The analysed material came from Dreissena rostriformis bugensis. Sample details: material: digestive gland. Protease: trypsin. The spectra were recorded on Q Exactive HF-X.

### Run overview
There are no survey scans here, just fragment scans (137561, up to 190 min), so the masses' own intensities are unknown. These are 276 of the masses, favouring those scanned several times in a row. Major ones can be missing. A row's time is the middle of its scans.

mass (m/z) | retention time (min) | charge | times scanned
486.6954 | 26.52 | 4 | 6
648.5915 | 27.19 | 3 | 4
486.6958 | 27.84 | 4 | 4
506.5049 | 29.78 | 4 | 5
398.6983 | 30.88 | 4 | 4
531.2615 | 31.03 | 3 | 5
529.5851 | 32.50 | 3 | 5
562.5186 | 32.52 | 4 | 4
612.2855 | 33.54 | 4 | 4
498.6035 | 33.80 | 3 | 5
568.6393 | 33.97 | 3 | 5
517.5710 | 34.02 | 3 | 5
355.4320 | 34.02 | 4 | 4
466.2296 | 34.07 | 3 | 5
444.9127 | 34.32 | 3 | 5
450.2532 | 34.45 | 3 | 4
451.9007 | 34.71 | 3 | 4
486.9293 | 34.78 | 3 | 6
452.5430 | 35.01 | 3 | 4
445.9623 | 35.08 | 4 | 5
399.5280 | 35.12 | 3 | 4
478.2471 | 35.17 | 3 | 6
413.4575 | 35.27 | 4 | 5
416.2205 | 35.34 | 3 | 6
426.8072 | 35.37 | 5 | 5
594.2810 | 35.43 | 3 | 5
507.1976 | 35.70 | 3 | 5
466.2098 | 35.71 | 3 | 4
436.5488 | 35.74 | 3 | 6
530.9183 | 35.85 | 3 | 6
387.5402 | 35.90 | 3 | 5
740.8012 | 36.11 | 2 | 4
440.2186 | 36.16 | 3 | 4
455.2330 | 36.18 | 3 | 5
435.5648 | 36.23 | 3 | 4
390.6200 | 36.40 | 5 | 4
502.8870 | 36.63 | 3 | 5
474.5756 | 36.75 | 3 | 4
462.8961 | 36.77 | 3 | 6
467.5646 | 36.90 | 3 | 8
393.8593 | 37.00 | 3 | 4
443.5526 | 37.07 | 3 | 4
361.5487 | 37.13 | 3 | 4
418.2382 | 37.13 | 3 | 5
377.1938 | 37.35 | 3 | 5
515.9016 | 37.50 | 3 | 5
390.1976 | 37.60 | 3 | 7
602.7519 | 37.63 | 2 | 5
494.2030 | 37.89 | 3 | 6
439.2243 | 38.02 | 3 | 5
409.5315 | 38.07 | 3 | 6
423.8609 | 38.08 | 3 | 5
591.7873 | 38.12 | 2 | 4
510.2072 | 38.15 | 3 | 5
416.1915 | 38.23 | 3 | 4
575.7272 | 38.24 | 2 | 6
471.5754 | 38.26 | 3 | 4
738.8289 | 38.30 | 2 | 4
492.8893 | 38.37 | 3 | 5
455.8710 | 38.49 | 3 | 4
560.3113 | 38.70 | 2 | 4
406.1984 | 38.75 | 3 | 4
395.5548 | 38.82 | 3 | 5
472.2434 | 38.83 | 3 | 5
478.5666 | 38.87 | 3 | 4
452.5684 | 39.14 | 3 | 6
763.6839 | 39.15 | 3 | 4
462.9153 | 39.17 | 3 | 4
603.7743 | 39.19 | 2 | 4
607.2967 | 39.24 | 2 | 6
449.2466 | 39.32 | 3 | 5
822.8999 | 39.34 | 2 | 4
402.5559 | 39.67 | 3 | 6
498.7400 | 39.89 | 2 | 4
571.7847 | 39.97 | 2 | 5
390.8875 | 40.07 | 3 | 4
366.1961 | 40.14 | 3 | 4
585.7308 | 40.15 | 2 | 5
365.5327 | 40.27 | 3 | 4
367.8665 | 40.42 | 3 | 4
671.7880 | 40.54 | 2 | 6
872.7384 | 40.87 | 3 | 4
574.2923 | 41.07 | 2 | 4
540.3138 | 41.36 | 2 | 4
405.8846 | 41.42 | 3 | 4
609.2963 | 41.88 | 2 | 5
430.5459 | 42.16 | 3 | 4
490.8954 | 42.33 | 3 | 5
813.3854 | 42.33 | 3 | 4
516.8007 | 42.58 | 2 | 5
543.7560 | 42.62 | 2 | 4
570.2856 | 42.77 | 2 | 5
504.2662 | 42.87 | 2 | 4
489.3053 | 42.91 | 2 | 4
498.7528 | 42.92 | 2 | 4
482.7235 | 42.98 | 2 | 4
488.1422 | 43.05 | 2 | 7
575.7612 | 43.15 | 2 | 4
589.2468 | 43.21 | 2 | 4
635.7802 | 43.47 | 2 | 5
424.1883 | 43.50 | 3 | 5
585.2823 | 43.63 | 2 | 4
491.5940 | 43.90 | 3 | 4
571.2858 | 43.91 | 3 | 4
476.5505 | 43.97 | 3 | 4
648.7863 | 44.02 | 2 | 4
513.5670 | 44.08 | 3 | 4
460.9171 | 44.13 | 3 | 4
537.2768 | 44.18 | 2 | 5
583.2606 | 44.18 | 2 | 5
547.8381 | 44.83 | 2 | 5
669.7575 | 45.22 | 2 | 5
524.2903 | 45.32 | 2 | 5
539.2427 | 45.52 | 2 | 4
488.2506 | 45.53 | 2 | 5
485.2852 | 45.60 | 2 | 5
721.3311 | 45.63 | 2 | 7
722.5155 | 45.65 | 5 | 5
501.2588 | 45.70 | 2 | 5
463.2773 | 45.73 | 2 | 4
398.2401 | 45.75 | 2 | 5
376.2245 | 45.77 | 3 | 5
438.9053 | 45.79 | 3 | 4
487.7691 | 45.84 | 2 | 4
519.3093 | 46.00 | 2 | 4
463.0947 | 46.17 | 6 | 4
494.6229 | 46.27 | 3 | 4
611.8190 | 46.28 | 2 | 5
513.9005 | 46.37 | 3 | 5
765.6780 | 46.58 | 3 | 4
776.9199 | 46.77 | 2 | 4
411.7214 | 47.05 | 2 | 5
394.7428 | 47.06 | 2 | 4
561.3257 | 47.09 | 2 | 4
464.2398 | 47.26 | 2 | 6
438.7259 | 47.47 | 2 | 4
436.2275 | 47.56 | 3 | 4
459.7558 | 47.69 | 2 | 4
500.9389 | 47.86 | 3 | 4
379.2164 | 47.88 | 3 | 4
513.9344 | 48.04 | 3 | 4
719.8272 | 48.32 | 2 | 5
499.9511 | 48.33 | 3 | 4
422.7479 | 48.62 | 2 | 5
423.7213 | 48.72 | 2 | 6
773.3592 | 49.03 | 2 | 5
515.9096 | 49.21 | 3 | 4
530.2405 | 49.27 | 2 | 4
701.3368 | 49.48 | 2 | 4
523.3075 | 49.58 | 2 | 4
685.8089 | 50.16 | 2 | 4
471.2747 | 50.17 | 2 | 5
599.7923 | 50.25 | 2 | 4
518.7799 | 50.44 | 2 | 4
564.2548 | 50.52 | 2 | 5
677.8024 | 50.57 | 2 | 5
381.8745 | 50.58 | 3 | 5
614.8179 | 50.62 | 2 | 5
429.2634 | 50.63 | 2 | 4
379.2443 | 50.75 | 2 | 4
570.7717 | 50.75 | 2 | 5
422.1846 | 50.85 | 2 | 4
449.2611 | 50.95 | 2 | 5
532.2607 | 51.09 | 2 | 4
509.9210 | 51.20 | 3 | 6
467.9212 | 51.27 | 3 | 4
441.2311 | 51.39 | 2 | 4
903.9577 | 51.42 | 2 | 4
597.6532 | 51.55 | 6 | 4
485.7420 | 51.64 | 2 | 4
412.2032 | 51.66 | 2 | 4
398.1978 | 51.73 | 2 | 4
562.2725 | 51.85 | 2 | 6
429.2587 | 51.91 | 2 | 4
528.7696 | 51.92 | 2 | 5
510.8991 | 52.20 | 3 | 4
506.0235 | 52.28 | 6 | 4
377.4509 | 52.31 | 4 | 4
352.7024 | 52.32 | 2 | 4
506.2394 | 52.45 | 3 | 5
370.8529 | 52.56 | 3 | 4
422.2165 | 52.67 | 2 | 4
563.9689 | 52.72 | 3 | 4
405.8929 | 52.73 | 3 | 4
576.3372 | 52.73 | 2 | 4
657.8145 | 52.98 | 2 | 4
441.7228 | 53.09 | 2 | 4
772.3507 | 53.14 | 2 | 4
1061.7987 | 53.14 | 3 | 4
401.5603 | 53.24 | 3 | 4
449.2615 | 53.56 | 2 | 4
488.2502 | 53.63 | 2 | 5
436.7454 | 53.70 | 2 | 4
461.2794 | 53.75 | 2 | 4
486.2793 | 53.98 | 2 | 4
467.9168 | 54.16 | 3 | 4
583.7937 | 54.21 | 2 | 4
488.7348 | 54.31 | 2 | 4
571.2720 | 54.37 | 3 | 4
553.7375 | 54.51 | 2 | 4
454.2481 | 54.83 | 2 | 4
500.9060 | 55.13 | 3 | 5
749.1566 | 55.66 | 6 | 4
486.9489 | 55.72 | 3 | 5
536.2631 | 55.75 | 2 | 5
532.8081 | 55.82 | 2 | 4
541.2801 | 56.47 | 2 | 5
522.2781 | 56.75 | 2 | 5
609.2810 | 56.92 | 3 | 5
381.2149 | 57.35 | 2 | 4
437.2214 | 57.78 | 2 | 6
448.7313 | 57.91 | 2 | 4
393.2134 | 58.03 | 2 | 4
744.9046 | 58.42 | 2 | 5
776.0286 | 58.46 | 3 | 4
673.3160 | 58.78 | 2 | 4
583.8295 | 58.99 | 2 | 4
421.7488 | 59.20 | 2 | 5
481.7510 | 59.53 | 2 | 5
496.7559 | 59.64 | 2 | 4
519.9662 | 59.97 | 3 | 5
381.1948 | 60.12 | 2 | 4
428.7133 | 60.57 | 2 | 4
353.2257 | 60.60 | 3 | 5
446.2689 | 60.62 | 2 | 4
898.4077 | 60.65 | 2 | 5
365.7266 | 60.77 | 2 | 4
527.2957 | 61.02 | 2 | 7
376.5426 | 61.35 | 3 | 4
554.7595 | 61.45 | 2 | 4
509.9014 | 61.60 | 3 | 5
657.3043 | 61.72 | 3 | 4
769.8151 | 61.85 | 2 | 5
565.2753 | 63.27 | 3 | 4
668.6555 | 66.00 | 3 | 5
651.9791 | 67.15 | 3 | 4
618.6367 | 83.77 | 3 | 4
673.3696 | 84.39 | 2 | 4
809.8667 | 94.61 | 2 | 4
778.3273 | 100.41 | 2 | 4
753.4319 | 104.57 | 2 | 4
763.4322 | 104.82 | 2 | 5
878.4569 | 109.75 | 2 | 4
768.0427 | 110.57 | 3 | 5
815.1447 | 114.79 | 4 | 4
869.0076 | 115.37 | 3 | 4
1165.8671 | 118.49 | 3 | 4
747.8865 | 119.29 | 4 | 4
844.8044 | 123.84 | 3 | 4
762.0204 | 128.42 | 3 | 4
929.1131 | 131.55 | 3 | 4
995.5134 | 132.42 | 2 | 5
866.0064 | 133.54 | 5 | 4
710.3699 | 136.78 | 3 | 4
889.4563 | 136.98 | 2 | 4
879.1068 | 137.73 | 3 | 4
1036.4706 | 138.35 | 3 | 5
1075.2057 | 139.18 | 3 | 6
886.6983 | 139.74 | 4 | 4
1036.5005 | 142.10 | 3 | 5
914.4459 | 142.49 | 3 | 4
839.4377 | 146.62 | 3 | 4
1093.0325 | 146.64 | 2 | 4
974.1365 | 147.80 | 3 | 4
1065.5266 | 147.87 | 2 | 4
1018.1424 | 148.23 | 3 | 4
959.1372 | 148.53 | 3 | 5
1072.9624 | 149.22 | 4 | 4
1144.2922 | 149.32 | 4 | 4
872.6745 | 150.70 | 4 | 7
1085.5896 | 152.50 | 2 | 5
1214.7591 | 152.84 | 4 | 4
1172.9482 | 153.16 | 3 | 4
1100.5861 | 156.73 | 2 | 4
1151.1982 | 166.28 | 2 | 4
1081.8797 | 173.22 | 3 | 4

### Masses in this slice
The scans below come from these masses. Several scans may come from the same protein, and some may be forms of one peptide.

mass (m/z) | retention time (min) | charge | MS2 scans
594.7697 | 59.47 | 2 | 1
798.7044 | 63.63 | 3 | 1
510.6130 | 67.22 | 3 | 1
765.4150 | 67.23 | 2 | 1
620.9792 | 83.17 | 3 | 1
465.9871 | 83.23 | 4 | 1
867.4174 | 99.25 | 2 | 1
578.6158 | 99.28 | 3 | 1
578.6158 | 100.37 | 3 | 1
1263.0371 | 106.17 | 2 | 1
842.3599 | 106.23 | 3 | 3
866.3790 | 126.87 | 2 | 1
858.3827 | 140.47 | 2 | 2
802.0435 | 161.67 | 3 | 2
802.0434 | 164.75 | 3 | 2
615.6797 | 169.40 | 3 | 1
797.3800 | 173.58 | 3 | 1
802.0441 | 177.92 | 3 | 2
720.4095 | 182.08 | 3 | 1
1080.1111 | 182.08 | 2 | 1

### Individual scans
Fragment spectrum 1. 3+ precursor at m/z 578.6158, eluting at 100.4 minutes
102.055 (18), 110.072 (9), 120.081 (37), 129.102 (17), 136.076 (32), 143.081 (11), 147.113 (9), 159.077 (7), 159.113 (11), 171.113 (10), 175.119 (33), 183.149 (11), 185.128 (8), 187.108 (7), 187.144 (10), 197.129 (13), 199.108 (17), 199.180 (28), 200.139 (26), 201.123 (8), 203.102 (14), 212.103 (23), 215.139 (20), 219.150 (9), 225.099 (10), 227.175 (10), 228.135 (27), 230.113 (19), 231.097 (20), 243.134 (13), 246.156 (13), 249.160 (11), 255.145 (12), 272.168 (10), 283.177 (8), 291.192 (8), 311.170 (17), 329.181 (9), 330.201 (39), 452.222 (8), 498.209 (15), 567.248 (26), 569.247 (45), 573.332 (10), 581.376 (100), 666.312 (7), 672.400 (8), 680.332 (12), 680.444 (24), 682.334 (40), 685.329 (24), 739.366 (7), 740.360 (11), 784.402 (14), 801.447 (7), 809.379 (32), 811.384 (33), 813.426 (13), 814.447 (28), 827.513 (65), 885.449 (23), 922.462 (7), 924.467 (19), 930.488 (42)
Sequence: SHNLDLELEIAC[Carbamidomethyl]YR isolated at M+1, probability 99%
From: Uncharacterized protein (DPMN_148574, A0A9D4FC52, Dreissena polymorpha)
Matched peaks: 102.055 = immonium E; 110.072 = immonium H; 136.076 = immonium Y; 175.119 = y_1; 225.099 = b_2; 452.222 = b_4; 498.209 = y_3; 567.248 = b_5; 569.247 = y_4; 680.332 = b_6; 682.334 = y_5; 809.379 = b_7; 811.384 = y_6; 922.462 = b_8; 924.467 = y_7

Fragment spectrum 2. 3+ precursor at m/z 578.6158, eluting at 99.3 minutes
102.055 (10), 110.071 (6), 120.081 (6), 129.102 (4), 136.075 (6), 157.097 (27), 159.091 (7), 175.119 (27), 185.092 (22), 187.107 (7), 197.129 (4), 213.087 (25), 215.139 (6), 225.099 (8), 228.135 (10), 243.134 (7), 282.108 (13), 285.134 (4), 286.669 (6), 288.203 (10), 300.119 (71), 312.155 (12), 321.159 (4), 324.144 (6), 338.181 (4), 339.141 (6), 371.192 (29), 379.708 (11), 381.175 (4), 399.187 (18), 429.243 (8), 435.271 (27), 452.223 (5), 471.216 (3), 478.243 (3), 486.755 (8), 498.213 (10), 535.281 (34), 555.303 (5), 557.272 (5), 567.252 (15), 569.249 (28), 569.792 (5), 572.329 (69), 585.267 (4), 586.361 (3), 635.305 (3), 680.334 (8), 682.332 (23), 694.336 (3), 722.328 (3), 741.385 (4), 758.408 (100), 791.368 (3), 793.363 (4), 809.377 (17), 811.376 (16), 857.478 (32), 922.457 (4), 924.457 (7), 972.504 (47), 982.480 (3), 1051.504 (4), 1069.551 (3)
Sequence: SHNLDLELEIAC[Carbamidomethyl]YR isolated at M+1, probability 99%
From: Uncharacterized protein (DPMN_148574, A0A9D4FC52, Dreissena polymorpha)
Matched peaks: 102.055 = immonium E; 110.071 = immonium H; 136.075 = immonium Y; 175.119 = y_1; 225.099 = b_2; 321.159 = y_2-NH3; 338.181 = y_2; 339.141 = b_3; 452.223 = b_4; 498.213 = y_3; 567.252 = b_5; 569.249 = y_4; 680.334 = b_6; 682.332 = y_5; 791.368 = b_7-H2O; 793.363 = y_6-H2O; 809.377 = b_7; 811.376 = y_6; 922.457 = b_8; 924.457 = y_7; 1051.504 = b_9

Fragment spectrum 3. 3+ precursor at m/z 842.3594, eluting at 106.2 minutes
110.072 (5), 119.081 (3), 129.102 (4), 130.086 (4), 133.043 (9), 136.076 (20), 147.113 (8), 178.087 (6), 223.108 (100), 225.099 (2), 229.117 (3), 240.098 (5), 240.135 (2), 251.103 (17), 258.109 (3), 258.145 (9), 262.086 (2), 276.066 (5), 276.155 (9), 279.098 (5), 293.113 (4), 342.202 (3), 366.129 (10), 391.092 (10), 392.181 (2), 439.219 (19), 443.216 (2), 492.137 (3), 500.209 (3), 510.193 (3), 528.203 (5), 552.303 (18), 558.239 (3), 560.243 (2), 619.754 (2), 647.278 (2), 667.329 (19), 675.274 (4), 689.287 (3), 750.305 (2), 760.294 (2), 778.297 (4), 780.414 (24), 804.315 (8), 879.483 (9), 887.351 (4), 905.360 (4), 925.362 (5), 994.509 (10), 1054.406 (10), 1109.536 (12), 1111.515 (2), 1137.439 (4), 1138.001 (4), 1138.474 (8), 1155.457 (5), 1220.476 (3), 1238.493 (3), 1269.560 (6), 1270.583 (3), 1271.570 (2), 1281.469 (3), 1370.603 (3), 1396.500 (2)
Sequence: SYDATSH[Oxidation]FETTC[Carbamidomethyl]DDVLDLYEK, probability 70%
From: Rab GDP dissociation inhibitor (DPMN_121140, A0A9D4GSZ6, Dreissena polymorpha), if the peptide is right
Matched peaks: 110.072 = immonium H; 129.102 = y_1-H2O; 130.086 = y_1-NH3; 133.043 = immonium C(cam); 136.076 = immonium Y; 147.113 = y_1; 223.108 = a_2; 229.117 = internal-LD; 251.103 = b_2; 258.145 = y_2-H2O; 262.086 = internal-TC[Carbamidomethyl]; 276.066 = internal-C[Carbamidomethyl]D; 276.155 = y_2; 279.098 = internal-YD; 293.113 = internal-YE; 342.202 = internal-LDL; 366.129 = b_3; 391.092 = internal-C[Carbamidomethyl]DD; 392.181 = internal-DLY; 439.219 = y_3; 443.216 = internal-DDVL; 492.137 = internal-TC[Carbamidomethyl]DD; 552.303 = y_4; 619.754 = b_11-H2O^2; 667.329 = y_5; 750.305 = a_7; 760.294 = b_7-H2O; 778.297 = b_7; 780.414 = y_6; 879.483 = y_7; 925.362 = b_8; 994.509 = y_8; 1054.406 = b_9; 1109.536 = y_9; 1137.439 = b_10-H2O; 1155.457 = b_10; 1238.493 = b_11-H2O; 1269.560 = y_10; 1370.603 = y_11

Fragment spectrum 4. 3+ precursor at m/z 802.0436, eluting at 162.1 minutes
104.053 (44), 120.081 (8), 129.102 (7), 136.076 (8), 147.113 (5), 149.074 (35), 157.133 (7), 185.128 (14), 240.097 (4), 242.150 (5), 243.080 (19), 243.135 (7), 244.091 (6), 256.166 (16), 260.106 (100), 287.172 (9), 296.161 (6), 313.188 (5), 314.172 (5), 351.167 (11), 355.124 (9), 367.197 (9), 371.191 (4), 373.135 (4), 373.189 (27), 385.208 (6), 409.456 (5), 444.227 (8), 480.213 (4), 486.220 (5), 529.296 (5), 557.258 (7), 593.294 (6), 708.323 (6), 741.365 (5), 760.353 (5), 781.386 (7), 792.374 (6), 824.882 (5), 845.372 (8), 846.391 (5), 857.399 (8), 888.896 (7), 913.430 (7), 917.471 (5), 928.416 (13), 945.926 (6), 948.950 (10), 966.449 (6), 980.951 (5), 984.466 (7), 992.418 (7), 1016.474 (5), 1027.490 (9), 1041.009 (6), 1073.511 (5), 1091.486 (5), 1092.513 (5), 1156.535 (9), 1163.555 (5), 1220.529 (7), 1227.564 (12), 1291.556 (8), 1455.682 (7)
Sequence: MQLQALEADLAEVM[Oxidation]HDLEGM[Oxidation]K, probability 98%
From: Uncharacterized protein (DPMN_148574, A0A9D4FC52, Dreissena polymorpha)
Matched peaks: 104.053 = immonium M; 129.102 = y_1-H2O; 147.113 = y_1; 157.133 = internal-AL-CO; 185.128 = internal-AL; 242.150 = internal-QL; 243.080 = b_2-NH3; 243.135 = internal-LE; 260.106 = b_2; 287.172 = y_3-CH4SO; 296.161 = internal-ALE-H2O; 313.188 = internal-LQA; 314.172 = internal-ALE; 351.167 = y_3; 371.191 = internal-ADLA; 373.189 = b_3; 385.208 = internal-ALEA; 480.213 = y_4; 529.296 = y_5-CH4SO; 593.294 = y_5; 708.323 = y_6; 760.353 = y_13^2; 781.386 = y_7-CH4SO; 845.372 = y_7; 928.416 = y_8-CH4SO; 984.466 = y_18-CH4SO^2; 992.418 = y_8; 1016.474 = y_18^2; 1027.490 = b_18^2; 1091.486 = y_9; 1156.535 = y_10-CH4SO; 1220.529 = y_10; 1227.564 = y_11-CH4SO; 1291.556 = y_11; 1455.682 = y_13-CH4SO

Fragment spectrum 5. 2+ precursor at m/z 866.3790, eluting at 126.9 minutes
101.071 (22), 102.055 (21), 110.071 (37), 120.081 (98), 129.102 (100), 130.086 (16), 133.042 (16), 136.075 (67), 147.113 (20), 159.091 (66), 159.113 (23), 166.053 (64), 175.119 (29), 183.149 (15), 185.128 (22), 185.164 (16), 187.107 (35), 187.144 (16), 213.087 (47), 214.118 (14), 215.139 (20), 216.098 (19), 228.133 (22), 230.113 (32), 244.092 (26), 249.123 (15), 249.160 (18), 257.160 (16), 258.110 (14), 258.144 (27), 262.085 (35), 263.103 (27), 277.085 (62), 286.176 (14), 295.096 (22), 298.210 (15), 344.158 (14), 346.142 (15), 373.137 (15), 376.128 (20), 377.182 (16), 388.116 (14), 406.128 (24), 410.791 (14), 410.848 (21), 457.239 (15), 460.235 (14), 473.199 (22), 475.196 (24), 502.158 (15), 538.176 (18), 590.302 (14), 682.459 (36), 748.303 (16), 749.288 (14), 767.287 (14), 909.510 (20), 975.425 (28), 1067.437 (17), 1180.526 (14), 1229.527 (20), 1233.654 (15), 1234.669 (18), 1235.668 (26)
Sequence: FDFTQVNLTQNEEM[Oxidation], probability 90%
From: Rab GDP dissociation inhibitor (DPMN_121140, A0A9D4GSZ6, Dreissena polymorpha)
Matched peaks: 101.071 = immonium Q; 102.055 = immonium E; 120.081 = immonium F; 166.053 = y_1; 263.103 = b_2; 277.085 = y_2-H2O; 295.096 = y_2; 344.158 = internal-TQN; 373.137 = internal-NEE; 377.182 = internal-FTQ; 406.128 = y_3-H2O; 457.239 = internal-NLTQ; 473.199 = internal-TQNE; 538.176 = y_4; 767.287 = y_6

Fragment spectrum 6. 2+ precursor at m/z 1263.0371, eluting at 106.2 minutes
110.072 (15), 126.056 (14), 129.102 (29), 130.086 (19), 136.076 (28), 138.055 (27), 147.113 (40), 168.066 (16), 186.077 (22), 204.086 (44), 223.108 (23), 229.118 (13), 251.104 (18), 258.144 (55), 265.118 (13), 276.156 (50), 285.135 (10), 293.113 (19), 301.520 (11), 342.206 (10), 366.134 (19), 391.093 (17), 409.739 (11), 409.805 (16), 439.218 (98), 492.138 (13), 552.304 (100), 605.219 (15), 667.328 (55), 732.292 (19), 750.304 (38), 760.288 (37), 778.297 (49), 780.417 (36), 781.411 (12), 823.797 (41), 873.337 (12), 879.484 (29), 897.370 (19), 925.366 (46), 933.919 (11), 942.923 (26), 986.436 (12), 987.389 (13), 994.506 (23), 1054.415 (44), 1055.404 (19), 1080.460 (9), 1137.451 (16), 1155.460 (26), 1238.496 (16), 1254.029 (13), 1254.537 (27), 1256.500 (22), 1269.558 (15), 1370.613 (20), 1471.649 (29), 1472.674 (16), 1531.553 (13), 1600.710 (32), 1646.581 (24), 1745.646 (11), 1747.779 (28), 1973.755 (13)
Sequence: not identified

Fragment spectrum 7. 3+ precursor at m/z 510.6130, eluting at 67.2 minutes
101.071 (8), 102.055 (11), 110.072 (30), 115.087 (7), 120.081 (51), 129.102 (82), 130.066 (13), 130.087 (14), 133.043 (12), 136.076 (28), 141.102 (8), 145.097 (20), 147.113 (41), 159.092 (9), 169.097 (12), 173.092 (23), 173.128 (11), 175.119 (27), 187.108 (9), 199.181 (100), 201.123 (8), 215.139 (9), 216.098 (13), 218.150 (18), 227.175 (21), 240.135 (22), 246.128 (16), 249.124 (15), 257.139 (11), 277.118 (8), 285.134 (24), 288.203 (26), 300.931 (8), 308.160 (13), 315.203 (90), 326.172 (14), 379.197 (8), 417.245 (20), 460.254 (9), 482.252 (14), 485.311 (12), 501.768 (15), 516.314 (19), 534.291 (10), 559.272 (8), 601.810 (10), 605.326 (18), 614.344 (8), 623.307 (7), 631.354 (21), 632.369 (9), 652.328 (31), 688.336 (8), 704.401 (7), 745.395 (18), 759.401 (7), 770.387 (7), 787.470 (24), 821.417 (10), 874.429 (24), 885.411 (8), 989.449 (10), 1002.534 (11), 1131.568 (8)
Sequence: IITAEKEMEGLPAK, probability 99%
From: Dpy-30-like protein (DPMN_101677, A0A9D4LLK8, Dreissena polymorpha)
Matched peaks: 102.055 = immonium E; 129.102 = y_1-H2O; 130.087 = y_1-NH3; 147.113 = y_1; 199.181 = a_2; 201.123 = y_2-NH3; 218.150 = y_2; 227.175 = b_2; 315.203 = y_3; 485.311 = y_5; 501.768 = y_9^2; 601.810 = y_11^2; 614.344 = y_6; 652.328 = y_12^2; 745.395 = y_7; 874.429 = y_8; 1002.534 = y_9; 1131.568 = y_10

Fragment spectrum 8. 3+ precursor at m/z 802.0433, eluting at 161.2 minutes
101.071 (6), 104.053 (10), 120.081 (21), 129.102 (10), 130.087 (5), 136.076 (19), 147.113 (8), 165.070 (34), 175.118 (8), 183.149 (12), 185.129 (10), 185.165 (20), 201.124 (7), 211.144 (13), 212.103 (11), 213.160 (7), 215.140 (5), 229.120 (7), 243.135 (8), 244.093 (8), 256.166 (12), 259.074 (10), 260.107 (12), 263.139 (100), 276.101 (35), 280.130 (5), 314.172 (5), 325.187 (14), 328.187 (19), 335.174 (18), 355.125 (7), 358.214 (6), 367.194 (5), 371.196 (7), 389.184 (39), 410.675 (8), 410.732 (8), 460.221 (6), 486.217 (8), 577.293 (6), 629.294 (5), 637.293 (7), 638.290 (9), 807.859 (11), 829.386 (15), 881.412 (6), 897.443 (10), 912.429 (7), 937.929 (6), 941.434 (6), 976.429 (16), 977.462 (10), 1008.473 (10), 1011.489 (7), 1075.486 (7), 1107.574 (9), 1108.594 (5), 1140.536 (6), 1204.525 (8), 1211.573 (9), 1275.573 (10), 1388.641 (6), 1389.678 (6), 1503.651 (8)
Sequence: M[Oxidation]QLQALEADLAEVM[Oxidation]HDLEGMK, probability 98%
From: Uncharacterized protein (DPMN_148574, A0A9D4FC52, Dreissena polymorpha)
Matched peaks: 101.071 = immonium Q; 104.053 = immonium M; 129.102 = y_1-H2O; 130.087 = y_1-NH3; 147.113 = y_1; 212.103 = b_2-CH4SO; 259.074 = b_2-NH3; 276.101 = b_2; 314.172 = internal-ALE; 325.187 = b_3-CH4SO; 335.174 = y_3; 389.184 = b_3; 577.293 = y_5; 629.294 = y_11-H2O^2; 638.290 = y_11^2; 829.386 = y_7; 912.429 = y_8-CH4SO; 976.429 = y_8; 1008.473 = y_18^2; 1011.489 = y_9-CH4SO; 1075.486 = y_9; 1140.536 = y_10-CH4SO; 1204.525 = y_10; 1211.573 = y_11-CH4SO; 1275.573 = y_11; 1388.641 = y_12

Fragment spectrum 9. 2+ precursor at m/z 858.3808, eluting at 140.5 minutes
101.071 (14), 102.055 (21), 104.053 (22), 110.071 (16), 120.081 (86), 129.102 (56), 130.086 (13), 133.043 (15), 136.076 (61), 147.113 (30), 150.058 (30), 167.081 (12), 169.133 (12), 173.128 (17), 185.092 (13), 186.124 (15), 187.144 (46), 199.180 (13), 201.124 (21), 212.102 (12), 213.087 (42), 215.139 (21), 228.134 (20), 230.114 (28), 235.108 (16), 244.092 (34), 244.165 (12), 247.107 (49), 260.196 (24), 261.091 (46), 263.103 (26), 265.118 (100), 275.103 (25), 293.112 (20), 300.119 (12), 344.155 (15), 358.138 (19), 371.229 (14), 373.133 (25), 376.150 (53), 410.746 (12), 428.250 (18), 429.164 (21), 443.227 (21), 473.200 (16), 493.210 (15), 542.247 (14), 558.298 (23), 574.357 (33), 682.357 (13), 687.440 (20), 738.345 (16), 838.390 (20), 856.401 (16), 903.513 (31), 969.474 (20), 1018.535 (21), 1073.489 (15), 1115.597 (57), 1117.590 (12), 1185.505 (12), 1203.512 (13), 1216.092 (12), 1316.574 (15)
Sequence: FDFTQVNLTQNEEM, probability 60%
From: Rab GDP dissociation inhibitor (DPMN_121140, A0A9D4GSZ6, Dreissena polymorpha), if the peptide is right
Matched peaks: 101.071 = immonium Q; 102.055 = immonium E; 104.053 = immonium M; 120.081 = immonium F; 150.058 = y_1; 235.108 = a_2; 261.091 = y_2-H2O; 263.103 = b_2; 493.210 = b_4-H2O; 738.345 = b_6

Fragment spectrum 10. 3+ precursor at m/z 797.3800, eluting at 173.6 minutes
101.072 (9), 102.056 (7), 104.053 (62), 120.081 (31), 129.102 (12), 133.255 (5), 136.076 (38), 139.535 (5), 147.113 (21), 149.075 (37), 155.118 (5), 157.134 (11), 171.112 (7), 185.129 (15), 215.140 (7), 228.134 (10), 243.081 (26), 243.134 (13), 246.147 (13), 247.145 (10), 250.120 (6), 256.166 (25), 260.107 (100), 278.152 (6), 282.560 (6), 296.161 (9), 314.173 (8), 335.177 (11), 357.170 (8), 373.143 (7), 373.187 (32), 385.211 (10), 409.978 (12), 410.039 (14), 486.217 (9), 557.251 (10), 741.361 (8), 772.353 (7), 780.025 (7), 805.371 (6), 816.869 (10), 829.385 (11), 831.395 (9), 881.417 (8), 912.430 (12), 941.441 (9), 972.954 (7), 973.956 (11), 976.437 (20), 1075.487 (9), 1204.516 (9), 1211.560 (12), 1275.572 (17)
Sequence: MQLQALEADLAEVM[Oxidation]HDLEGMK isolated at M+2, probability 98%
From: Uncharacterized protein (DPMN_148574, A0A9D4FC52, Dreissena polymorpha)
Matched peaks: 101.072 = immonium Q; 102.056 = immonium E; 104.053 = immonium M; 129.102 = y_1-H2O; 147.113 = y_1; 157.134 = internal-AL-CO; 185.129 = internal-AL; 215.140 = internal-LE-CO; 243.081 = b_2-NH3; 243.134 = internal-LE; 260.107 = b_2; 278.152 = y_2; 296.161 = internal-ALE-H2O; 314.173 = internal-ALE; 335.177 = y_3; 373.187 = b_3; 829.385 = y_7; 976.437 = y_8; 1075.487 = y_9; 1204.516 = y_10; 1275.572 = y_11

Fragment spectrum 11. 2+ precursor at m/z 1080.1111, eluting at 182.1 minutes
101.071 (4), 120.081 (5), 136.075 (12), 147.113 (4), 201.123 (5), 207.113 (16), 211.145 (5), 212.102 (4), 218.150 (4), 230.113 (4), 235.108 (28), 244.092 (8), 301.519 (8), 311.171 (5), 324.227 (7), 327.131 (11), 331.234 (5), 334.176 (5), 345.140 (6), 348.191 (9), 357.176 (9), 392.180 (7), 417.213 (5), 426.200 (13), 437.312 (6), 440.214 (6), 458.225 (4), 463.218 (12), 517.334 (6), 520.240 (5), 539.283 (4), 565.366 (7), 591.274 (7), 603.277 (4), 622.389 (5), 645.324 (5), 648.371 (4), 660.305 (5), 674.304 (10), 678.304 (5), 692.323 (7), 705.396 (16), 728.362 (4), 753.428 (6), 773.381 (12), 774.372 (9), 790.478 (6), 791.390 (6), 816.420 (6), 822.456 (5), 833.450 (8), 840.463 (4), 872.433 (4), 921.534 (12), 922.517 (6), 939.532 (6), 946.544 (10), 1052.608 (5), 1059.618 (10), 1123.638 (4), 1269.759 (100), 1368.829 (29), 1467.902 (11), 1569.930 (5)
Sequence: AYLDQTVVPILLQGMSVLAK, probability 99%
From: Dpy-30-like protein (DPMN_101677, A0A9D4LLK8, Dreissena polymorpha)
Matched peaks: 101.071 = immonium Q; 136.075 = immonium Y; 147.113 = y_1; 201.123 = y_2-NH3; 207.113 = a_2; 211.145 = internal-PI; 212.102 = internal-QT-H2O; 218.150 = y_2; 230.113 = internal-QT; 235.108 = b_2; 244.092 = internal-DQ; 324.227 = internal-PIL; 327.131 = internal-DQT-H2O; 331.234 = y_3; 345.140 = internal-DQT; 348.191 = b_3; 357.176 = internal-LDQ; 392.180 = internal-YLD; 437.312 = internal-PILL; 458.225 = internal-LDQT; 463.218 = b_4; 517.334 = y_5; 520.240 = internal-YLDQ; 591.274 = b_5; 622.389 = internal-PILLQG; 648.371 = y_6; 692.323 = b_6; 705.396 = y_7; 773.381 = b_7-H2O; 774.372 = b_7-NH3; 791.390 = b_7; 816.420 = y_8-NH3; 833.450 = y_8; 946.544 = y_9; 1059.618 = y_10; 1269.759 = y_12; 1368.829 = y_13; 1467.902 = y_14

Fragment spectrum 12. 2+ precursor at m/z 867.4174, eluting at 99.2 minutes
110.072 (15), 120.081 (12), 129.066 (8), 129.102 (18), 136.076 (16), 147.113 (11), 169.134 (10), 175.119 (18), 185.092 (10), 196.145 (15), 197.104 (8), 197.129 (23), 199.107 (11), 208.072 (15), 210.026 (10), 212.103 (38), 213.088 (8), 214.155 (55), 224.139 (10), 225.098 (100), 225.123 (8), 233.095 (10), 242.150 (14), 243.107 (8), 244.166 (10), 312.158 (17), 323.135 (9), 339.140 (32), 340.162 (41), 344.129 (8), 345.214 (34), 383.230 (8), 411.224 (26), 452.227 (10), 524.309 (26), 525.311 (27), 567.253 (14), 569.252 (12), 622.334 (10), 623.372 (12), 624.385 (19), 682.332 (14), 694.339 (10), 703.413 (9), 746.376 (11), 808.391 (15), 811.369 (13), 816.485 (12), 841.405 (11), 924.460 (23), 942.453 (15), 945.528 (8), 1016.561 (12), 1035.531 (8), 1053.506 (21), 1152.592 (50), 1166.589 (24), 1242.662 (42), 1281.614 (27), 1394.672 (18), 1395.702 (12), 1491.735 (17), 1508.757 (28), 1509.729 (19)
Sequence: SHNLDLELEIAC[Carbamidomethyl]YR isolated at M+1, probability 99%
From: Uncharacterized protein (DPMN_148574, A0A9D4FC52, Dreissena polymorpha)
Matched peaks: 110.072 = immonium H; 136.076 = immonium Y; 175.119 = y_1; 197.104 = a_2; 225.098 = b_2; 339.140 = b_3; 452.227 = b_4; 567.253 = b_5; 569.252 = y_4; 682.332 = y_5; 811.369 = y_6; 924.460 = y_7; 1053.506 = y_8; 1166.589 = y_9; 1281.614 = y_10; 1491.735 = y_12-NH3; 1508.757 = y_12

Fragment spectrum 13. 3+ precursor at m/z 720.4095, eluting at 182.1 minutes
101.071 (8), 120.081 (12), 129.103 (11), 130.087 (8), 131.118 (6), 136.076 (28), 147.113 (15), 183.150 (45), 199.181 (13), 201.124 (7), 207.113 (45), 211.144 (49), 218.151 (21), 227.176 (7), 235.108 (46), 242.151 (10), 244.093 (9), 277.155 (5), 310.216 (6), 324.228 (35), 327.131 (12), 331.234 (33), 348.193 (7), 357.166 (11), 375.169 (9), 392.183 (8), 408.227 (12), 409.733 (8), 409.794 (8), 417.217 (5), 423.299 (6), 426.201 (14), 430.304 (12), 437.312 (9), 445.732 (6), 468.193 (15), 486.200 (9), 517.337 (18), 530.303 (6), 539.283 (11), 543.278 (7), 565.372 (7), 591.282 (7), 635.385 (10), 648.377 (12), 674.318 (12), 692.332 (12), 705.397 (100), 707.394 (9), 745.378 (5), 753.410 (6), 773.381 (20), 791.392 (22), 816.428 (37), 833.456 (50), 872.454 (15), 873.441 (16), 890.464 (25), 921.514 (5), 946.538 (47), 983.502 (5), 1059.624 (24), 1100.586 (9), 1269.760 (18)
Same neutral mass as scan 11, in a different charge state and at about the same time. Recurring here: scan 11's y_3, y_5, y_6, y_7, y_8, y_9, y_10 and y_12.
Sequence: AYLDQTVVPILLQGMSVLAK, probability 99%
From: Dpy-30-like protein (DPMN_101677, A0A9D4LLK8, Dreissena polymorpha)
Matched peaks: 101.071 = immonium Q; 129.103 = y_1-H2O; 130.087 = y_1-NH3; 136.076 = immonium Y; 147.113 = y_1; 183.150 = internal-PI-CO; 199.181 = internal-IL-CO; 201.124 = y_2-NH3; 207.113 = a_2; 211.144 = internal-PI; 218.151 = y_2; 227.176 = internal-IL; 235.108 = b_2; 242.151 = internal-LQ; 244.093 = internal-DQ; 277.155 = internal-YL; 324.228 = internal-PIL; 331.234 = y_3; 348.193 = b_3; 375.169 = internal-GMSV; 392.183 = internal-YLD; 408.227 = y_8-H2O^2; 423.299 = internal-VPIL; 430.304 = y_4; 437.312 = internal-PILL; 517.337 = y_5; 565.372 = internal-PILLQ; 591.282 = b_5; 635.385 = y_12^2; 648.377 = y_6; 674.318 = b_6-H2O; 692.332 = b_6; 705.397 = y_7; 773.381 = b_7-H2O; 791.392 = b_7; 816.428 = y_8-NH3; 833.456 = y_8; 872.454 = b_8-H2O; 873.441 = b_8-NH3; 890.464 = b_8; 946.538 = y_9; 1059.624 = y_10; 1269.760 = y_12

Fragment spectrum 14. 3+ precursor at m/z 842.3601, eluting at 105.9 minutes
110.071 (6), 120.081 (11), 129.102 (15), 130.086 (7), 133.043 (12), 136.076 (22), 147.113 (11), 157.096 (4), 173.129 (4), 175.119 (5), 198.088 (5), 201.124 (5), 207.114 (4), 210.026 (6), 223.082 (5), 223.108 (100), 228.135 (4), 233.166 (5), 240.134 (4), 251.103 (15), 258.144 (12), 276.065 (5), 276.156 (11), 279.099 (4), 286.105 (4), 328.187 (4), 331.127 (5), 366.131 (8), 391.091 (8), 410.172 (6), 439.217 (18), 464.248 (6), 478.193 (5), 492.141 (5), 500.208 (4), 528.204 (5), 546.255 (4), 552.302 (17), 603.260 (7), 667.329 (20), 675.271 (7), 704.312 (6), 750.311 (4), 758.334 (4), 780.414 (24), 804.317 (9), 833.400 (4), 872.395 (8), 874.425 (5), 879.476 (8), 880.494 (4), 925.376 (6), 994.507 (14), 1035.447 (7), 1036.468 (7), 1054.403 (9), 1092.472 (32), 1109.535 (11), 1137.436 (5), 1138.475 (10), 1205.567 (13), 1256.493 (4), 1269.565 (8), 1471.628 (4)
Sequence: SYDATSH[Oxidation]FETTC[Carbamidomethyl]DDVLDLYEK, probability 70%
From: Rab GDP dissociation inhibitor (DPMN_121140, A0A9D4GSZ6, Dreissena polymorpha), if the peptide is right
Matched peaks: 110.071 = immonium H; 120.081 = immonium F; 129.102 = y_1-H2O; 130.086 = y_1-NH3; 133.043 = immonium C(cam); 136.076 = immonium Y; 147.113 = y_1; 223.108 = a_2; 251.103 = b_2; 258.144 = y_2-H2O; 276.065 = internal-C[Carbamidomethyl]D; 276.156 = y_2; 279.099 = internal-YD; 328.187 = internal-DVL; 366.131 = b_3; 391.091 = internal-C[Carbamidomethyl]DD; 439.217 = y_3; 492.141 = internal-TC[Carbamidomethyl]DD; 552.302 = y_4; 667.329 = y_5; 780.414 = y_6; 879.476 = y_7; 925.376 = b_8; 994.507 = y_8; 1054.403 = b_9; 1109.535 = y_9; 1137.436 = b_10-H2O; 1256.493 = b_11; 1269.565 = y_10

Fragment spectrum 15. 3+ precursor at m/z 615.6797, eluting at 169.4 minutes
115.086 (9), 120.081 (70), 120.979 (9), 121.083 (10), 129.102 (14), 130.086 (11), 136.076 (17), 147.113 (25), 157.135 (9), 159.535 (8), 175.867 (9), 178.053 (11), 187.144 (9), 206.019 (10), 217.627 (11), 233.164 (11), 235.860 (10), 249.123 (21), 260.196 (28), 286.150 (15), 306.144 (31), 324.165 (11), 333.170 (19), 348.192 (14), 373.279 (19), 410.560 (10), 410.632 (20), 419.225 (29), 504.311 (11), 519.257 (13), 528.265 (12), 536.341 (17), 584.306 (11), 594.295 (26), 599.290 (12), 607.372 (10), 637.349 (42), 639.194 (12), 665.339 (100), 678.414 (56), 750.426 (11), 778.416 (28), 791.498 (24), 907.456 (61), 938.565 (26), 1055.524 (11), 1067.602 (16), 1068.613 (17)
Sequence: ERPPNAIEFLAAYLLK, probability 99%
From: Dpy-30-like protein (DPMN_101677, A0A9D4LLK8, Dreissena polymorpha)
Matched peaks: 120.081 = immonium F; 121.083 = immonium F M+1; 129.102 = y_1-H2O; 130.086 = y_1-NH3; 136.076 = immonium Y; 147.113 = y_1; 187.144 = y_3^2; 260.196 = y_2; 286.150 = b_2; 306.144 = internal-AAY; 324.165 = b_6-H2O^2; 333.170 = b_6^2; 348.192 = internal-AYL; 373.279 = y_3; 419.225 = internal-LAAY; 519.257 = b_9-NH3^2; 536.341 = y_4; 584.306 = b_10^2; 594.295 = b_5; 607.372 = y_5; 665.339 = b_6; 678.414 = y_6; 750.426 = a_7; 778.416 = b_7; 791.498 = y_7; 907.456 = b_8; 938.565 = y_8; 1067.602 = y_9; 1068.613 = y_9 M+1

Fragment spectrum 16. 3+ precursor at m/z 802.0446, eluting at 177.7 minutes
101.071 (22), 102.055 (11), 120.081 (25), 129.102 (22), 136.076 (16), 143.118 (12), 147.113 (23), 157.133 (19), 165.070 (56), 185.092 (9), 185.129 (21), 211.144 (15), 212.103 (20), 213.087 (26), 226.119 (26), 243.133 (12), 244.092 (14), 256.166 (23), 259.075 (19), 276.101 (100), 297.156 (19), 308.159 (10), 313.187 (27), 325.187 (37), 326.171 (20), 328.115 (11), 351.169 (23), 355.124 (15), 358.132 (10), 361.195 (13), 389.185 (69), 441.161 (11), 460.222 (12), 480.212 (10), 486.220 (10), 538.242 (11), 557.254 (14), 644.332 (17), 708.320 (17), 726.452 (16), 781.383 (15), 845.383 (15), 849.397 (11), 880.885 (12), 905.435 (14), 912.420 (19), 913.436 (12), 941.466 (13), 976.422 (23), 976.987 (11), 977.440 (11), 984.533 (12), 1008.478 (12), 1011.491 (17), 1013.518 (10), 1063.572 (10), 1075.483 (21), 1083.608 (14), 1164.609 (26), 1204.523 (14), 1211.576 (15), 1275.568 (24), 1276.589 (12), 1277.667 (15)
The same precursor as scan 4, but 16 min later. A modification may sit on another residue here, which would move the fragments between the two sites. Recurring here: that scan's y_1, y_3, y_4, y_6 and y_7.
Sequence: M[Oxidation]QLQALEADLAEVMHDLEGM[Oxidation]K, probability 98%
From: Uncharacterized protein (DPMN_148574, A0A9D4FC52, Dreissena polymorpha)
Matched peaks: 101.071 = immonium Q; 102.055 = immonium E; 129.102 = y_1-H2O; 147.113 = y_1; 212.103 = b_2-CH4SO; 259.075 = b_2-NH3; 276.101 = b_2; 313.187 = internal-LQA; 325.187 = b_3-CH4SO; 351.169 = y_3; 389.185 = b_3; 480.212 = y_4; 708.320 = y_6; 781.383 = y_7-CH4SO; 845.383 = y_7; 912.420 = y_8-CH4SO; 976.422 = y_8; 1008.478 = y_18^2; 1011.491 = y_9-CH4SO; 1075.483 = y_9; 1204.523 = y_10; 1211.576 = y_11-CH4SO; 1275.568 = y_11

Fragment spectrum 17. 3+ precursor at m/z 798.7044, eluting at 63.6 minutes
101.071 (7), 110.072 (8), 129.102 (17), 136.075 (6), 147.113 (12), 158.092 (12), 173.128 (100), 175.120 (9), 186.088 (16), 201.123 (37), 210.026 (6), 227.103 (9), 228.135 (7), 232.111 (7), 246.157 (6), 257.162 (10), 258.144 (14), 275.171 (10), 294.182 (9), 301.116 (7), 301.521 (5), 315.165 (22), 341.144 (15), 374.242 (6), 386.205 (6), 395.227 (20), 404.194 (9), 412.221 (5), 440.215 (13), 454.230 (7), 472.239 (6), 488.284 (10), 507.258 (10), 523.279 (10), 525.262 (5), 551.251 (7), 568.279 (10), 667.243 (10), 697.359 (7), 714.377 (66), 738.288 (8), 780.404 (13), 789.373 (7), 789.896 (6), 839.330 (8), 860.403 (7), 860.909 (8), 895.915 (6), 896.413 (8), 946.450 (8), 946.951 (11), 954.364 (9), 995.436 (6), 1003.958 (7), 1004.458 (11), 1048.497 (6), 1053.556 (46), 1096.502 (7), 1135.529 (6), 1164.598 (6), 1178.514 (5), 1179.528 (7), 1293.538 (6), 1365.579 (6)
Sequence: SLNADTAGDDNHQPEIPENVQK isolated at M+2, probability 99%
From: Dpy-30-like protein (DPMN_101677, A0A9D4LLK8, Dreissena polymorpha)
Matched peaks: 101.071 = immonium Q; 110.072 = immonium H; 129.102 = y_1-H2O; 147.113 = y_1; 158.092 = internal-NA-CO; 173.128 = a_2; 186.088 = internal-NA; 201.123 = b_2; 227.103 = internal-PE; 228.135 = internal-LN; 257.162 = y_2-H2O; 258.144 = y_2-NH3; 275.171 = y_2; 301.116 = internal-NAD; 315.165 = b_3; 341.144 = internal-PEN; 374.242 = y_3; 386.205 = b_4; 440.215 = internal-PENV; 454.230 = internal-IPEN; 488.284 = y_4; 697.359 = y_6-NH3; 714.377 = y_6; 860.403 = y_15^2; 860.909 = y_15^2 M+1; 895.915 = y_16^2; 896.413 = y_16^2 M+1; 946.450 = y_17^2; 946.951 = y_17^2 M+1; 995.436 = y_18-NH3^2; 1003.958 = y_18^2; 1004.458 = y_18^2 M+1; 1053.556 = y_9; 1096.502 = y_20^2; 1164.598 = y_10-NH3

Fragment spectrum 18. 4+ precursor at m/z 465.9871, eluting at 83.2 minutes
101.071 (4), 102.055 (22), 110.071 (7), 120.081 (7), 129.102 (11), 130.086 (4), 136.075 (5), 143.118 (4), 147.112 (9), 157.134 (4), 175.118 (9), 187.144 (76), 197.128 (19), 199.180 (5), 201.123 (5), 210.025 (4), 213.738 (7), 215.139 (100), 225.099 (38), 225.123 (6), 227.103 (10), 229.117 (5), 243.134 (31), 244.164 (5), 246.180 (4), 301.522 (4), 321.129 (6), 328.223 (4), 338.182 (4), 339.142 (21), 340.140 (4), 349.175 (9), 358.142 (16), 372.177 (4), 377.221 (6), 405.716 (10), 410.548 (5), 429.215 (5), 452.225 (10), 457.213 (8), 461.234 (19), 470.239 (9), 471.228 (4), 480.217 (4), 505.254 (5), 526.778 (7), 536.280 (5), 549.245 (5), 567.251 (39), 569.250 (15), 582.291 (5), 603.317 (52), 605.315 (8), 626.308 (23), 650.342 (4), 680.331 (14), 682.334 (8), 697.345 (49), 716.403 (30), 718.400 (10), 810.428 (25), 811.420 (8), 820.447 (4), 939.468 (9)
Sequence: SHNLDLELEIAC[Carbamidomethyl]YRK, probability 99%
From: Uncharacterized protein (DPMN_148574, A0A9D4FC52, Dreissena polymorpha)
Matched peaks: 102.055 = immonium E; 110.071 = immonium H; 129.102 = y_1-H2O; 130.086 = y_1-NH3; 136.075 = immonium Y; 147.112 = y_1; 225.099 = b_2; 321.129 = b_3-H2O; 339.142 = b_3; 349.175 = y_5^2; 372.177 = internal-ELE; 405.716 = y_6^2; 452.225 = b_4; 461.234 = y_7-H2O^2; 470.239 = y_7^2; 480.217 = internal-HNLD; 526.778 = y_8^2; 549.245 = b_5-H2O; 567.251 = b_5; 582.291 = y_9-H2O^2; 626.308 = y_4; 680.331 = b_6; 697.345 = y_5; 810.428 = y_6; 939.468 = y_7

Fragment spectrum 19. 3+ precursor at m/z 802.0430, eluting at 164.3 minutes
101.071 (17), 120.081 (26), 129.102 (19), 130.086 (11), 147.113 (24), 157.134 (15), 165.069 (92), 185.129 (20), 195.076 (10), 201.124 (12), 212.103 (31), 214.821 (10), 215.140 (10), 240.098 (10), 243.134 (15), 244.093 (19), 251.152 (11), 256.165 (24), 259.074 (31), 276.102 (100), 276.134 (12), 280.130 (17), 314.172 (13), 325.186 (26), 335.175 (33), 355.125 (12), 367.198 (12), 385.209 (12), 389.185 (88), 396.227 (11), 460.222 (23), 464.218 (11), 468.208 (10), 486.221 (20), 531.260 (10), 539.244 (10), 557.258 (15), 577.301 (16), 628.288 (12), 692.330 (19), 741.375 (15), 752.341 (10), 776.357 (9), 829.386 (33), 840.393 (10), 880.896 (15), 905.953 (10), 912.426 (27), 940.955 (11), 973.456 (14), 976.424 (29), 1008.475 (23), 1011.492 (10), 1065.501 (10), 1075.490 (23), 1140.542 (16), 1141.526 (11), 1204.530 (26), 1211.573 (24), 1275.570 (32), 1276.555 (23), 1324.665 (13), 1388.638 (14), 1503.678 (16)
Same precursor as scan 8, but 3 min later. The peaks in common include scan 8's y_3, y_5, y_7, y_8, y_9, y_10, y_11 and y_18^2.
Sequence: M[Oxidation]QLQALEADLAEVM[Oxidation]HDLEGMK, probability 98%
From: Uncharacterized protein (DPMN_148574, A0A9D4FC52, Dreissena polymorpha)
Matched peaks: 101.071 = immonium Q; 129.102 = y_1-H2O; 130.086 = y_1-NH3; 147.113 = y_1; 157.134 = internal-AL-CO; 185.129 = internal-AL; 212.103 = b_2-CH4SO; 215.140 = internal-LE-CO; 243.134 = internal-LE; 259.074 = b_2-NH3; 276.102 = b_2; 314.172 = internal-ALE; 325.186 = b_3-CH4SO; 335.175 = y_3; 385.209 = internal-ALEA; 389.185 = b_3; 464.218 = y_4; 577.301 = y_5; 692.330 = y_6; 752.341 = y_13^2; 829.386 = y_7; 912.426 = y_8-CH4SO; 976.424 = y_8; 1008.475 = y_18^2; 1011.492 = y_9-CH4SO; 1075.490 = y_9; 1140.542 = y_10-CH4SO; 1204.530 = y_10; 1211.573 = y_11-CH4SO; 1275.570 = y_11; 1503.678 = y_13

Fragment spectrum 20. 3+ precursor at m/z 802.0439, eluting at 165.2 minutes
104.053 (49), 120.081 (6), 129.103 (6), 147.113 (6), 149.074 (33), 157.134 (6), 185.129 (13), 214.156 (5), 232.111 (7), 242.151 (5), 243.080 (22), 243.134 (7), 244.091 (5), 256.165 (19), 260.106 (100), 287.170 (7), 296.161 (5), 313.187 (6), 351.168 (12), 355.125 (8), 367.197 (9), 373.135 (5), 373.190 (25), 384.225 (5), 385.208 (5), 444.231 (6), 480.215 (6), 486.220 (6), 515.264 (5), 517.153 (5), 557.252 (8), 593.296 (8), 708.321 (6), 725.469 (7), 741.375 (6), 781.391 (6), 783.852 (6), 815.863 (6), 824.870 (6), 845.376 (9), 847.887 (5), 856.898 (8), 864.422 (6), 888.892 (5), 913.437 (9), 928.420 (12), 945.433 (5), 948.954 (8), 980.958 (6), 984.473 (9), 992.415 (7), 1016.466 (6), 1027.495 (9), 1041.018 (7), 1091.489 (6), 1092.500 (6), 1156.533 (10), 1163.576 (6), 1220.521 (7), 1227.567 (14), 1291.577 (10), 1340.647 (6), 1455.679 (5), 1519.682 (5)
Same precursor as scan 4, but 3 min later. Shared peaks include scan 4's y_5, y_6, y_7, y_8, y_9, y_10, y_11 and y_18^2.
Sequence: MQLQALEADLAEVM[Oxidation]HDLEGM[Oxidation]K, probability 98%
From: Uncharacterized protein (DPMN_148574, A0A9D4FC52, Dreissena polymorpha)
Matched peaks: 104.053 = immonium M; 129.103 = y_1-H2O; 147.113 = y_1; 157.134 = internal-AL-CO; 185.129 = internal-AL; 214.156 = internal-QL-CO; 232.111 = a_2; 242.151 = internal-QL; 243.080 = b_2-NH3; 243.134 = internal-LE; 260.106 = b_2; 287.170 = y_3-CH4SO; 313.187 = internal-LQA; 351.168 = y_3; 373.190 = b_3; 385.208 = internal-ALEA; 480.215 = y_4; 593.296 = y_5; 708.321 = y_6; 845.376 = y_7; 928.420 = y_8-CH4SO; 984.473 = y_18-CH4SO^2; 992.415 = y_8; 1016.466 = y_18^2; 1027.495 = b_18^2; 1091.489 = y_9; 1092.500 = y_9 M+1; 1156.533 = y_10-CH4SO; 1220.521 = y_10; 1227.567 = y_11-CH4SO; 1291.577 = y_11; 1340.647 = y_12-CH4SO; 1455.679 = y_13-CH4SO; 1519.682 = y_13

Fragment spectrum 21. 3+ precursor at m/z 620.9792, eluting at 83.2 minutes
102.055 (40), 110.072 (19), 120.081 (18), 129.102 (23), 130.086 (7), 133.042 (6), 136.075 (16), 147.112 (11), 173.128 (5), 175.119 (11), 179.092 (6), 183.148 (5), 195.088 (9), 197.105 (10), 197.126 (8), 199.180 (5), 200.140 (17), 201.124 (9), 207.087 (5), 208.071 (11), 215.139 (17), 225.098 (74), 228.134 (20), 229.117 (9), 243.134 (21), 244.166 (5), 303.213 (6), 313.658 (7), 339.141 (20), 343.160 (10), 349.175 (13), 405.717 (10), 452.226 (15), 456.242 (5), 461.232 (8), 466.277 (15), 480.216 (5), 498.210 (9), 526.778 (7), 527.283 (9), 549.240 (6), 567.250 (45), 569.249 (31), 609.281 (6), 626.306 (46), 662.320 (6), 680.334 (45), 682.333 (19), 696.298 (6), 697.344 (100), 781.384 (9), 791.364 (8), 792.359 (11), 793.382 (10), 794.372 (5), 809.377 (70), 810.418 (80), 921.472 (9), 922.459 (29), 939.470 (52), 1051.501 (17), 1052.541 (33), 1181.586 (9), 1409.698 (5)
The same neutral mass as scan 18, in a different charge state and at about the same time. Recurring here: that scan's b_6, y_1, y_4, y_5, y_5^2, y_6^2, y_7 and y_8^2.
Sequence: SHNLDLELEIAC[Carbamidomethyl]YRK, probability 99%
From: Uncharacterized protein (DPMN_148574, A0A9D4FC52, Dreissena polymorpha)
Matched peaks: 102.055 = immonium E; 110.072 = immonium H; 129.102 = y_1-H2O; 130.086 = y_1-NH3; 133.042 = immonium C(cam); 136.075 = immonium Y; 147.112 = y_1; 197.105 = a_2; 200.140 = internal-NL-CO; 201.124 = internal-LD-CO; 207.087 = b_2-H2O; 215.139 = internal-LE-CO; 225.098 = b_2; 228.134 = internal-NL; 229.117 = internal-LD; 243.134 = internal-LE; 303.213 = y_2; 313.658 = y_4^2; 339.141 = b_3; 343.160 = internal-NLD; 349.175 = y_5^2; 405.717 = y_6^2; 452.226 = b_4; 456.242 = internal-NLDL; 461.232 = y_7-H2O^2; 466.277 = y_3; 480.216 = internal-HNLD; 526.778 = y_8^2; 527.283 = y_8^2 M+1; 549.240 = b_5-H2O; 567.250 = b_5; 609.281 = y_4-NH3; 626.306 = y_4; 662.320 = b_6-H2O; 680.334 = b_6; 697.344 = y_5; 781.384 = a_7; 791.364 = b_7-H2O; 809.377 = b_7; 922.459 = b_8; 939.470 = y_7; 1051.501 = b_9; 1181.586 = y_9; 1409.698 = y_11

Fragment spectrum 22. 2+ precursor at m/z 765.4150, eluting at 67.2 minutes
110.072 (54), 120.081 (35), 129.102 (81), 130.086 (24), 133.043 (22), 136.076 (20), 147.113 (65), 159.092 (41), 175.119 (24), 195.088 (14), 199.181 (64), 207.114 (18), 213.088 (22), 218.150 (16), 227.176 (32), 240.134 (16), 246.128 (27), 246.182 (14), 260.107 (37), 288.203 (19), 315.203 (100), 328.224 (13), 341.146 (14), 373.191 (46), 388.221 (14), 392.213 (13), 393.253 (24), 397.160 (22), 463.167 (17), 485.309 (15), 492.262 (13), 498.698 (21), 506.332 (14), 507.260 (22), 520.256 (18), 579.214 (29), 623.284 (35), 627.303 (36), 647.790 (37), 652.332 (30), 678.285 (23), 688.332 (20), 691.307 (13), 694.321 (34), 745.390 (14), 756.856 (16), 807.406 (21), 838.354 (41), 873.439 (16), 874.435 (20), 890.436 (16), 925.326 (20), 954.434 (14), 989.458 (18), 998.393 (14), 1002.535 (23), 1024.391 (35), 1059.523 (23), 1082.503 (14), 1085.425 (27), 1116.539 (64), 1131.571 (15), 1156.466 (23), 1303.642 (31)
The same neutral mass as scan 7, in a different charge state and at about the same time. Recurring here: scan 7's y_2, y_3, y_5, y_7, y_8, y_9, y_10 and y_12^2.
Sequence: IITAEKEMEGLPAK, probability 99%
From: Dpy-30-like protein (DPMN_101677, A0A9D4LLK8, Dreissena polymorpha)
Matched peaks: 129.102 = y_1-H2O; 130.086 = y_1-NH3; 147.113 = y_1; 199.181 = a_2; 218.150 = y_2; 227.176 = b_2; 315.203 = y_3; 328.224 = b_3; 485.309 = y_5; 652.332 = y_12^2; 745.390 = y_7; 874.435 = y_8; 1002.535 = y_9; 1131.571 = y_10

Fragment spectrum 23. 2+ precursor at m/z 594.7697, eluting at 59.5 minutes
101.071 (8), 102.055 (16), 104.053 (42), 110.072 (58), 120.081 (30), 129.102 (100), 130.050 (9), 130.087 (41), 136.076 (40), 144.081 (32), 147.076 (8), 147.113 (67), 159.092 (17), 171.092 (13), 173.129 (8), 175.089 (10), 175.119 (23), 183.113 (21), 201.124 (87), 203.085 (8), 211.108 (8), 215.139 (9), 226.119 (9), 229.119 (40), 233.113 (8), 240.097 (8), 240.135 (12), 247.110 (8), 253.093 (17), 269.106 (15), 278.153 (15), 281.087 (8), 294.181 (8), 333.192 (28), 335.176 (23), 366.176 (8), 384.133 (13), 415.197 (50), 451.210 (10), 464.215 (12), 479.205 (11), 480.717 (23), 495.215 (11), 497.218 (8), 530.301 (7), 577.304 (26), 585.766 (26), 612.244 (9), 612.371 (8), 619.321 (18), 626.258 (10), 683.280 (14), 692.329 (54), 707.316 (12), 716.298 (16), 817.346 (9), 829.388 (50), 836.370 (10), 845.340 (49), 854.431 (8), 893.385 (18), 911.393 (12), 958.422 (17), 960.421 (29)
Against scan 19, this peptide measures about 1215.58 Da lighter. Shared peaks include scan 19's y_1, y_3, y_4, y_5, y_6 and y_7.
Sequence: EVMHDLEGMK, probability 99%
From: Uncharacterized protein (DPMN_148574, A0A9D4FC52, Dreissena polymorpha)
Matched peaks: 102.055 = a_1; 104.053 = immonium M; 110.072 = immonium H; 129.102 = y_1-H2O; 130.087 = y_1-NH3; 147.113 = y_1; 201.124 = a_2; 211.108 = b_2-H2O; 229.119 = b_2; 253.093 = internal-HD; 269.106 = internal-MH; 278.153 = y_2; 335.176 = y_3; 366.176 = internal-HDL; 384.133 = internal-MHD; 415.197 = y_7^2; 464.215 = y_4; 479.205 = b_4-H2O; 480.717 = y_8^2; 497.218 = b_4; 577.304 = y_5; 585.766 = p-H2O^2; 612.244 = b_5; 692.329 = y_6; 707.316 = b_6-H2O; 829.388 = y_7; 836.370 = b_7-H2O; 893.385 = b_8-H2O; 911.393 = b_8; 960.421 = y_8

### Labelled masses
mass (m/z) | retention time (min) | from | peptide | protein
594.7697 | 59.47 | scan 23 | EVMHDLEGMK | Uncharacterized protein (A0A9D4FC52)
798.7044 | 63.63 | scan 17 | SLNADTAGDDNHQPEIPENVQK isolated at M+2 | Dpy-30-like protein (A0A9D4LLK8)
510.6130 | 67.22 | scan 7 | IITAEKEMEGLPAK | Dpy-30-like protein (A0A9D4LLK8)
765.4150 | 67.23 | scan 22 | IITAEKEMEGLPAK | Dpy-30-like protein (A0A9D4LLK8)
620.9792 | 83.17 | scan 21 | SHNLDLELEIAC[Carbamidomethyl]YRK | Uncharacterized protein (A0A9D4FC52)
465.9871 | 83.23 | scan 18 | SHNLDLELEIAC[Carbamidomethyl]YRK | Uncharacterized protein (A0A9D4FC52)
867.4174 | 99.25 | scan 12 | SHNLDLELEIAC[Carbamidomethyl]YR isolated at M+1 | Uncharacterized protein (A0A9D4FC52)
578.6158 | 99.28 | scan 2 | SHNLDLELEIAC[Carbamidomethyl]YR isolated at M+1 | Uncharacterized protein (A0A9D4FC52)
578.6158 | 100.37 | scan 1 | SHNLDLELEIAC[Carbamidomethyl]YR isolated at M+1 | Uncharacterized protein (A0A9D4FC52)
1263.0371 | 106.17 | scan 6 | unlabelled | -
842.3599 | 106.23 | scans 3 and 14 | SYDATSH[Oxidation]FETTC[Carbamidomethyl]DDVLDLYEK (uncertain) | Rab GDP dissociation inhibitor (A0A9D4GSZ6), if the peptide is right
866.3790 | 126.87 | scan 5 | FDFTQVNLTQNEEM[Oxidation] | Rab GDP dissociation inhibitor (A0A9D4GSZ6)
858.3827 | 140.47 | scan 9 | FDFTQVNLTQNEEM (uncertain) | Rab GDP dissociation inhibitor (A0A9D4GSZ6), if the peptide is right
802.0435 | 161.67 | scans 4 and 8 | M[Oxidation]QLQALEADLAEVM[Oxidation]HDLEGMK | Uncharacterized protein (A0A9D4FC52)
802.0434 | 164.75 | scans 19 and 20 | M[Oxidation]QLQALEADLAEVM[Oxidation]HDLEGMK | Uncharacterized protein (A0A9D4FC52)
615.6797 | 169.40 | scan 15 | ERPPNAIEFLAAYLLK | Dpy-30-like protein (A0A9D4LLK8)
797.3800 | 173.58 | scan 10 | MQLQALEADLAEVM[Oxidation]HDLEGMK isolated at M+2 | Uncharacterized protein (A0A9D4FC52)
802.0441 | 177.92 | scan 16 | M[Oxidation]QLQALEADLAEVMHDLEGM[Oxidation]K | Uncharacterized protein (A0A9D4FC52)
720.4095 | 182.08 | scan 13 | AYLDQTVVPILLQGMSVLAK | Dpy-30-like protein (A0A9D4LLK8)
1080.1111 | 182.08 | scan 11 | AYLDQTVVPILLQGMSVLAK | Dpy-30-like protein (A0A9D4LLK8)

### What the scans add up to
- Scans 1, 2, 4, 8, 10, 12, 16, 18, 19, 20, 21 and 23: 4 peptides of Uncharacterized protein (DPMN_148574, A0A9D4FC52, Dreissena polymorpha). These scans cover residues 108-143 of its 342 residues.
- Scans 7, 11, 13, 15, 17 and 22: 4 peptides of Dpy-30-like protein (DPMN_101677, A0A9D4LLK8, Dreissena polymorpha). These scans cover residues 8-43 and 56-91 of its 97 residues.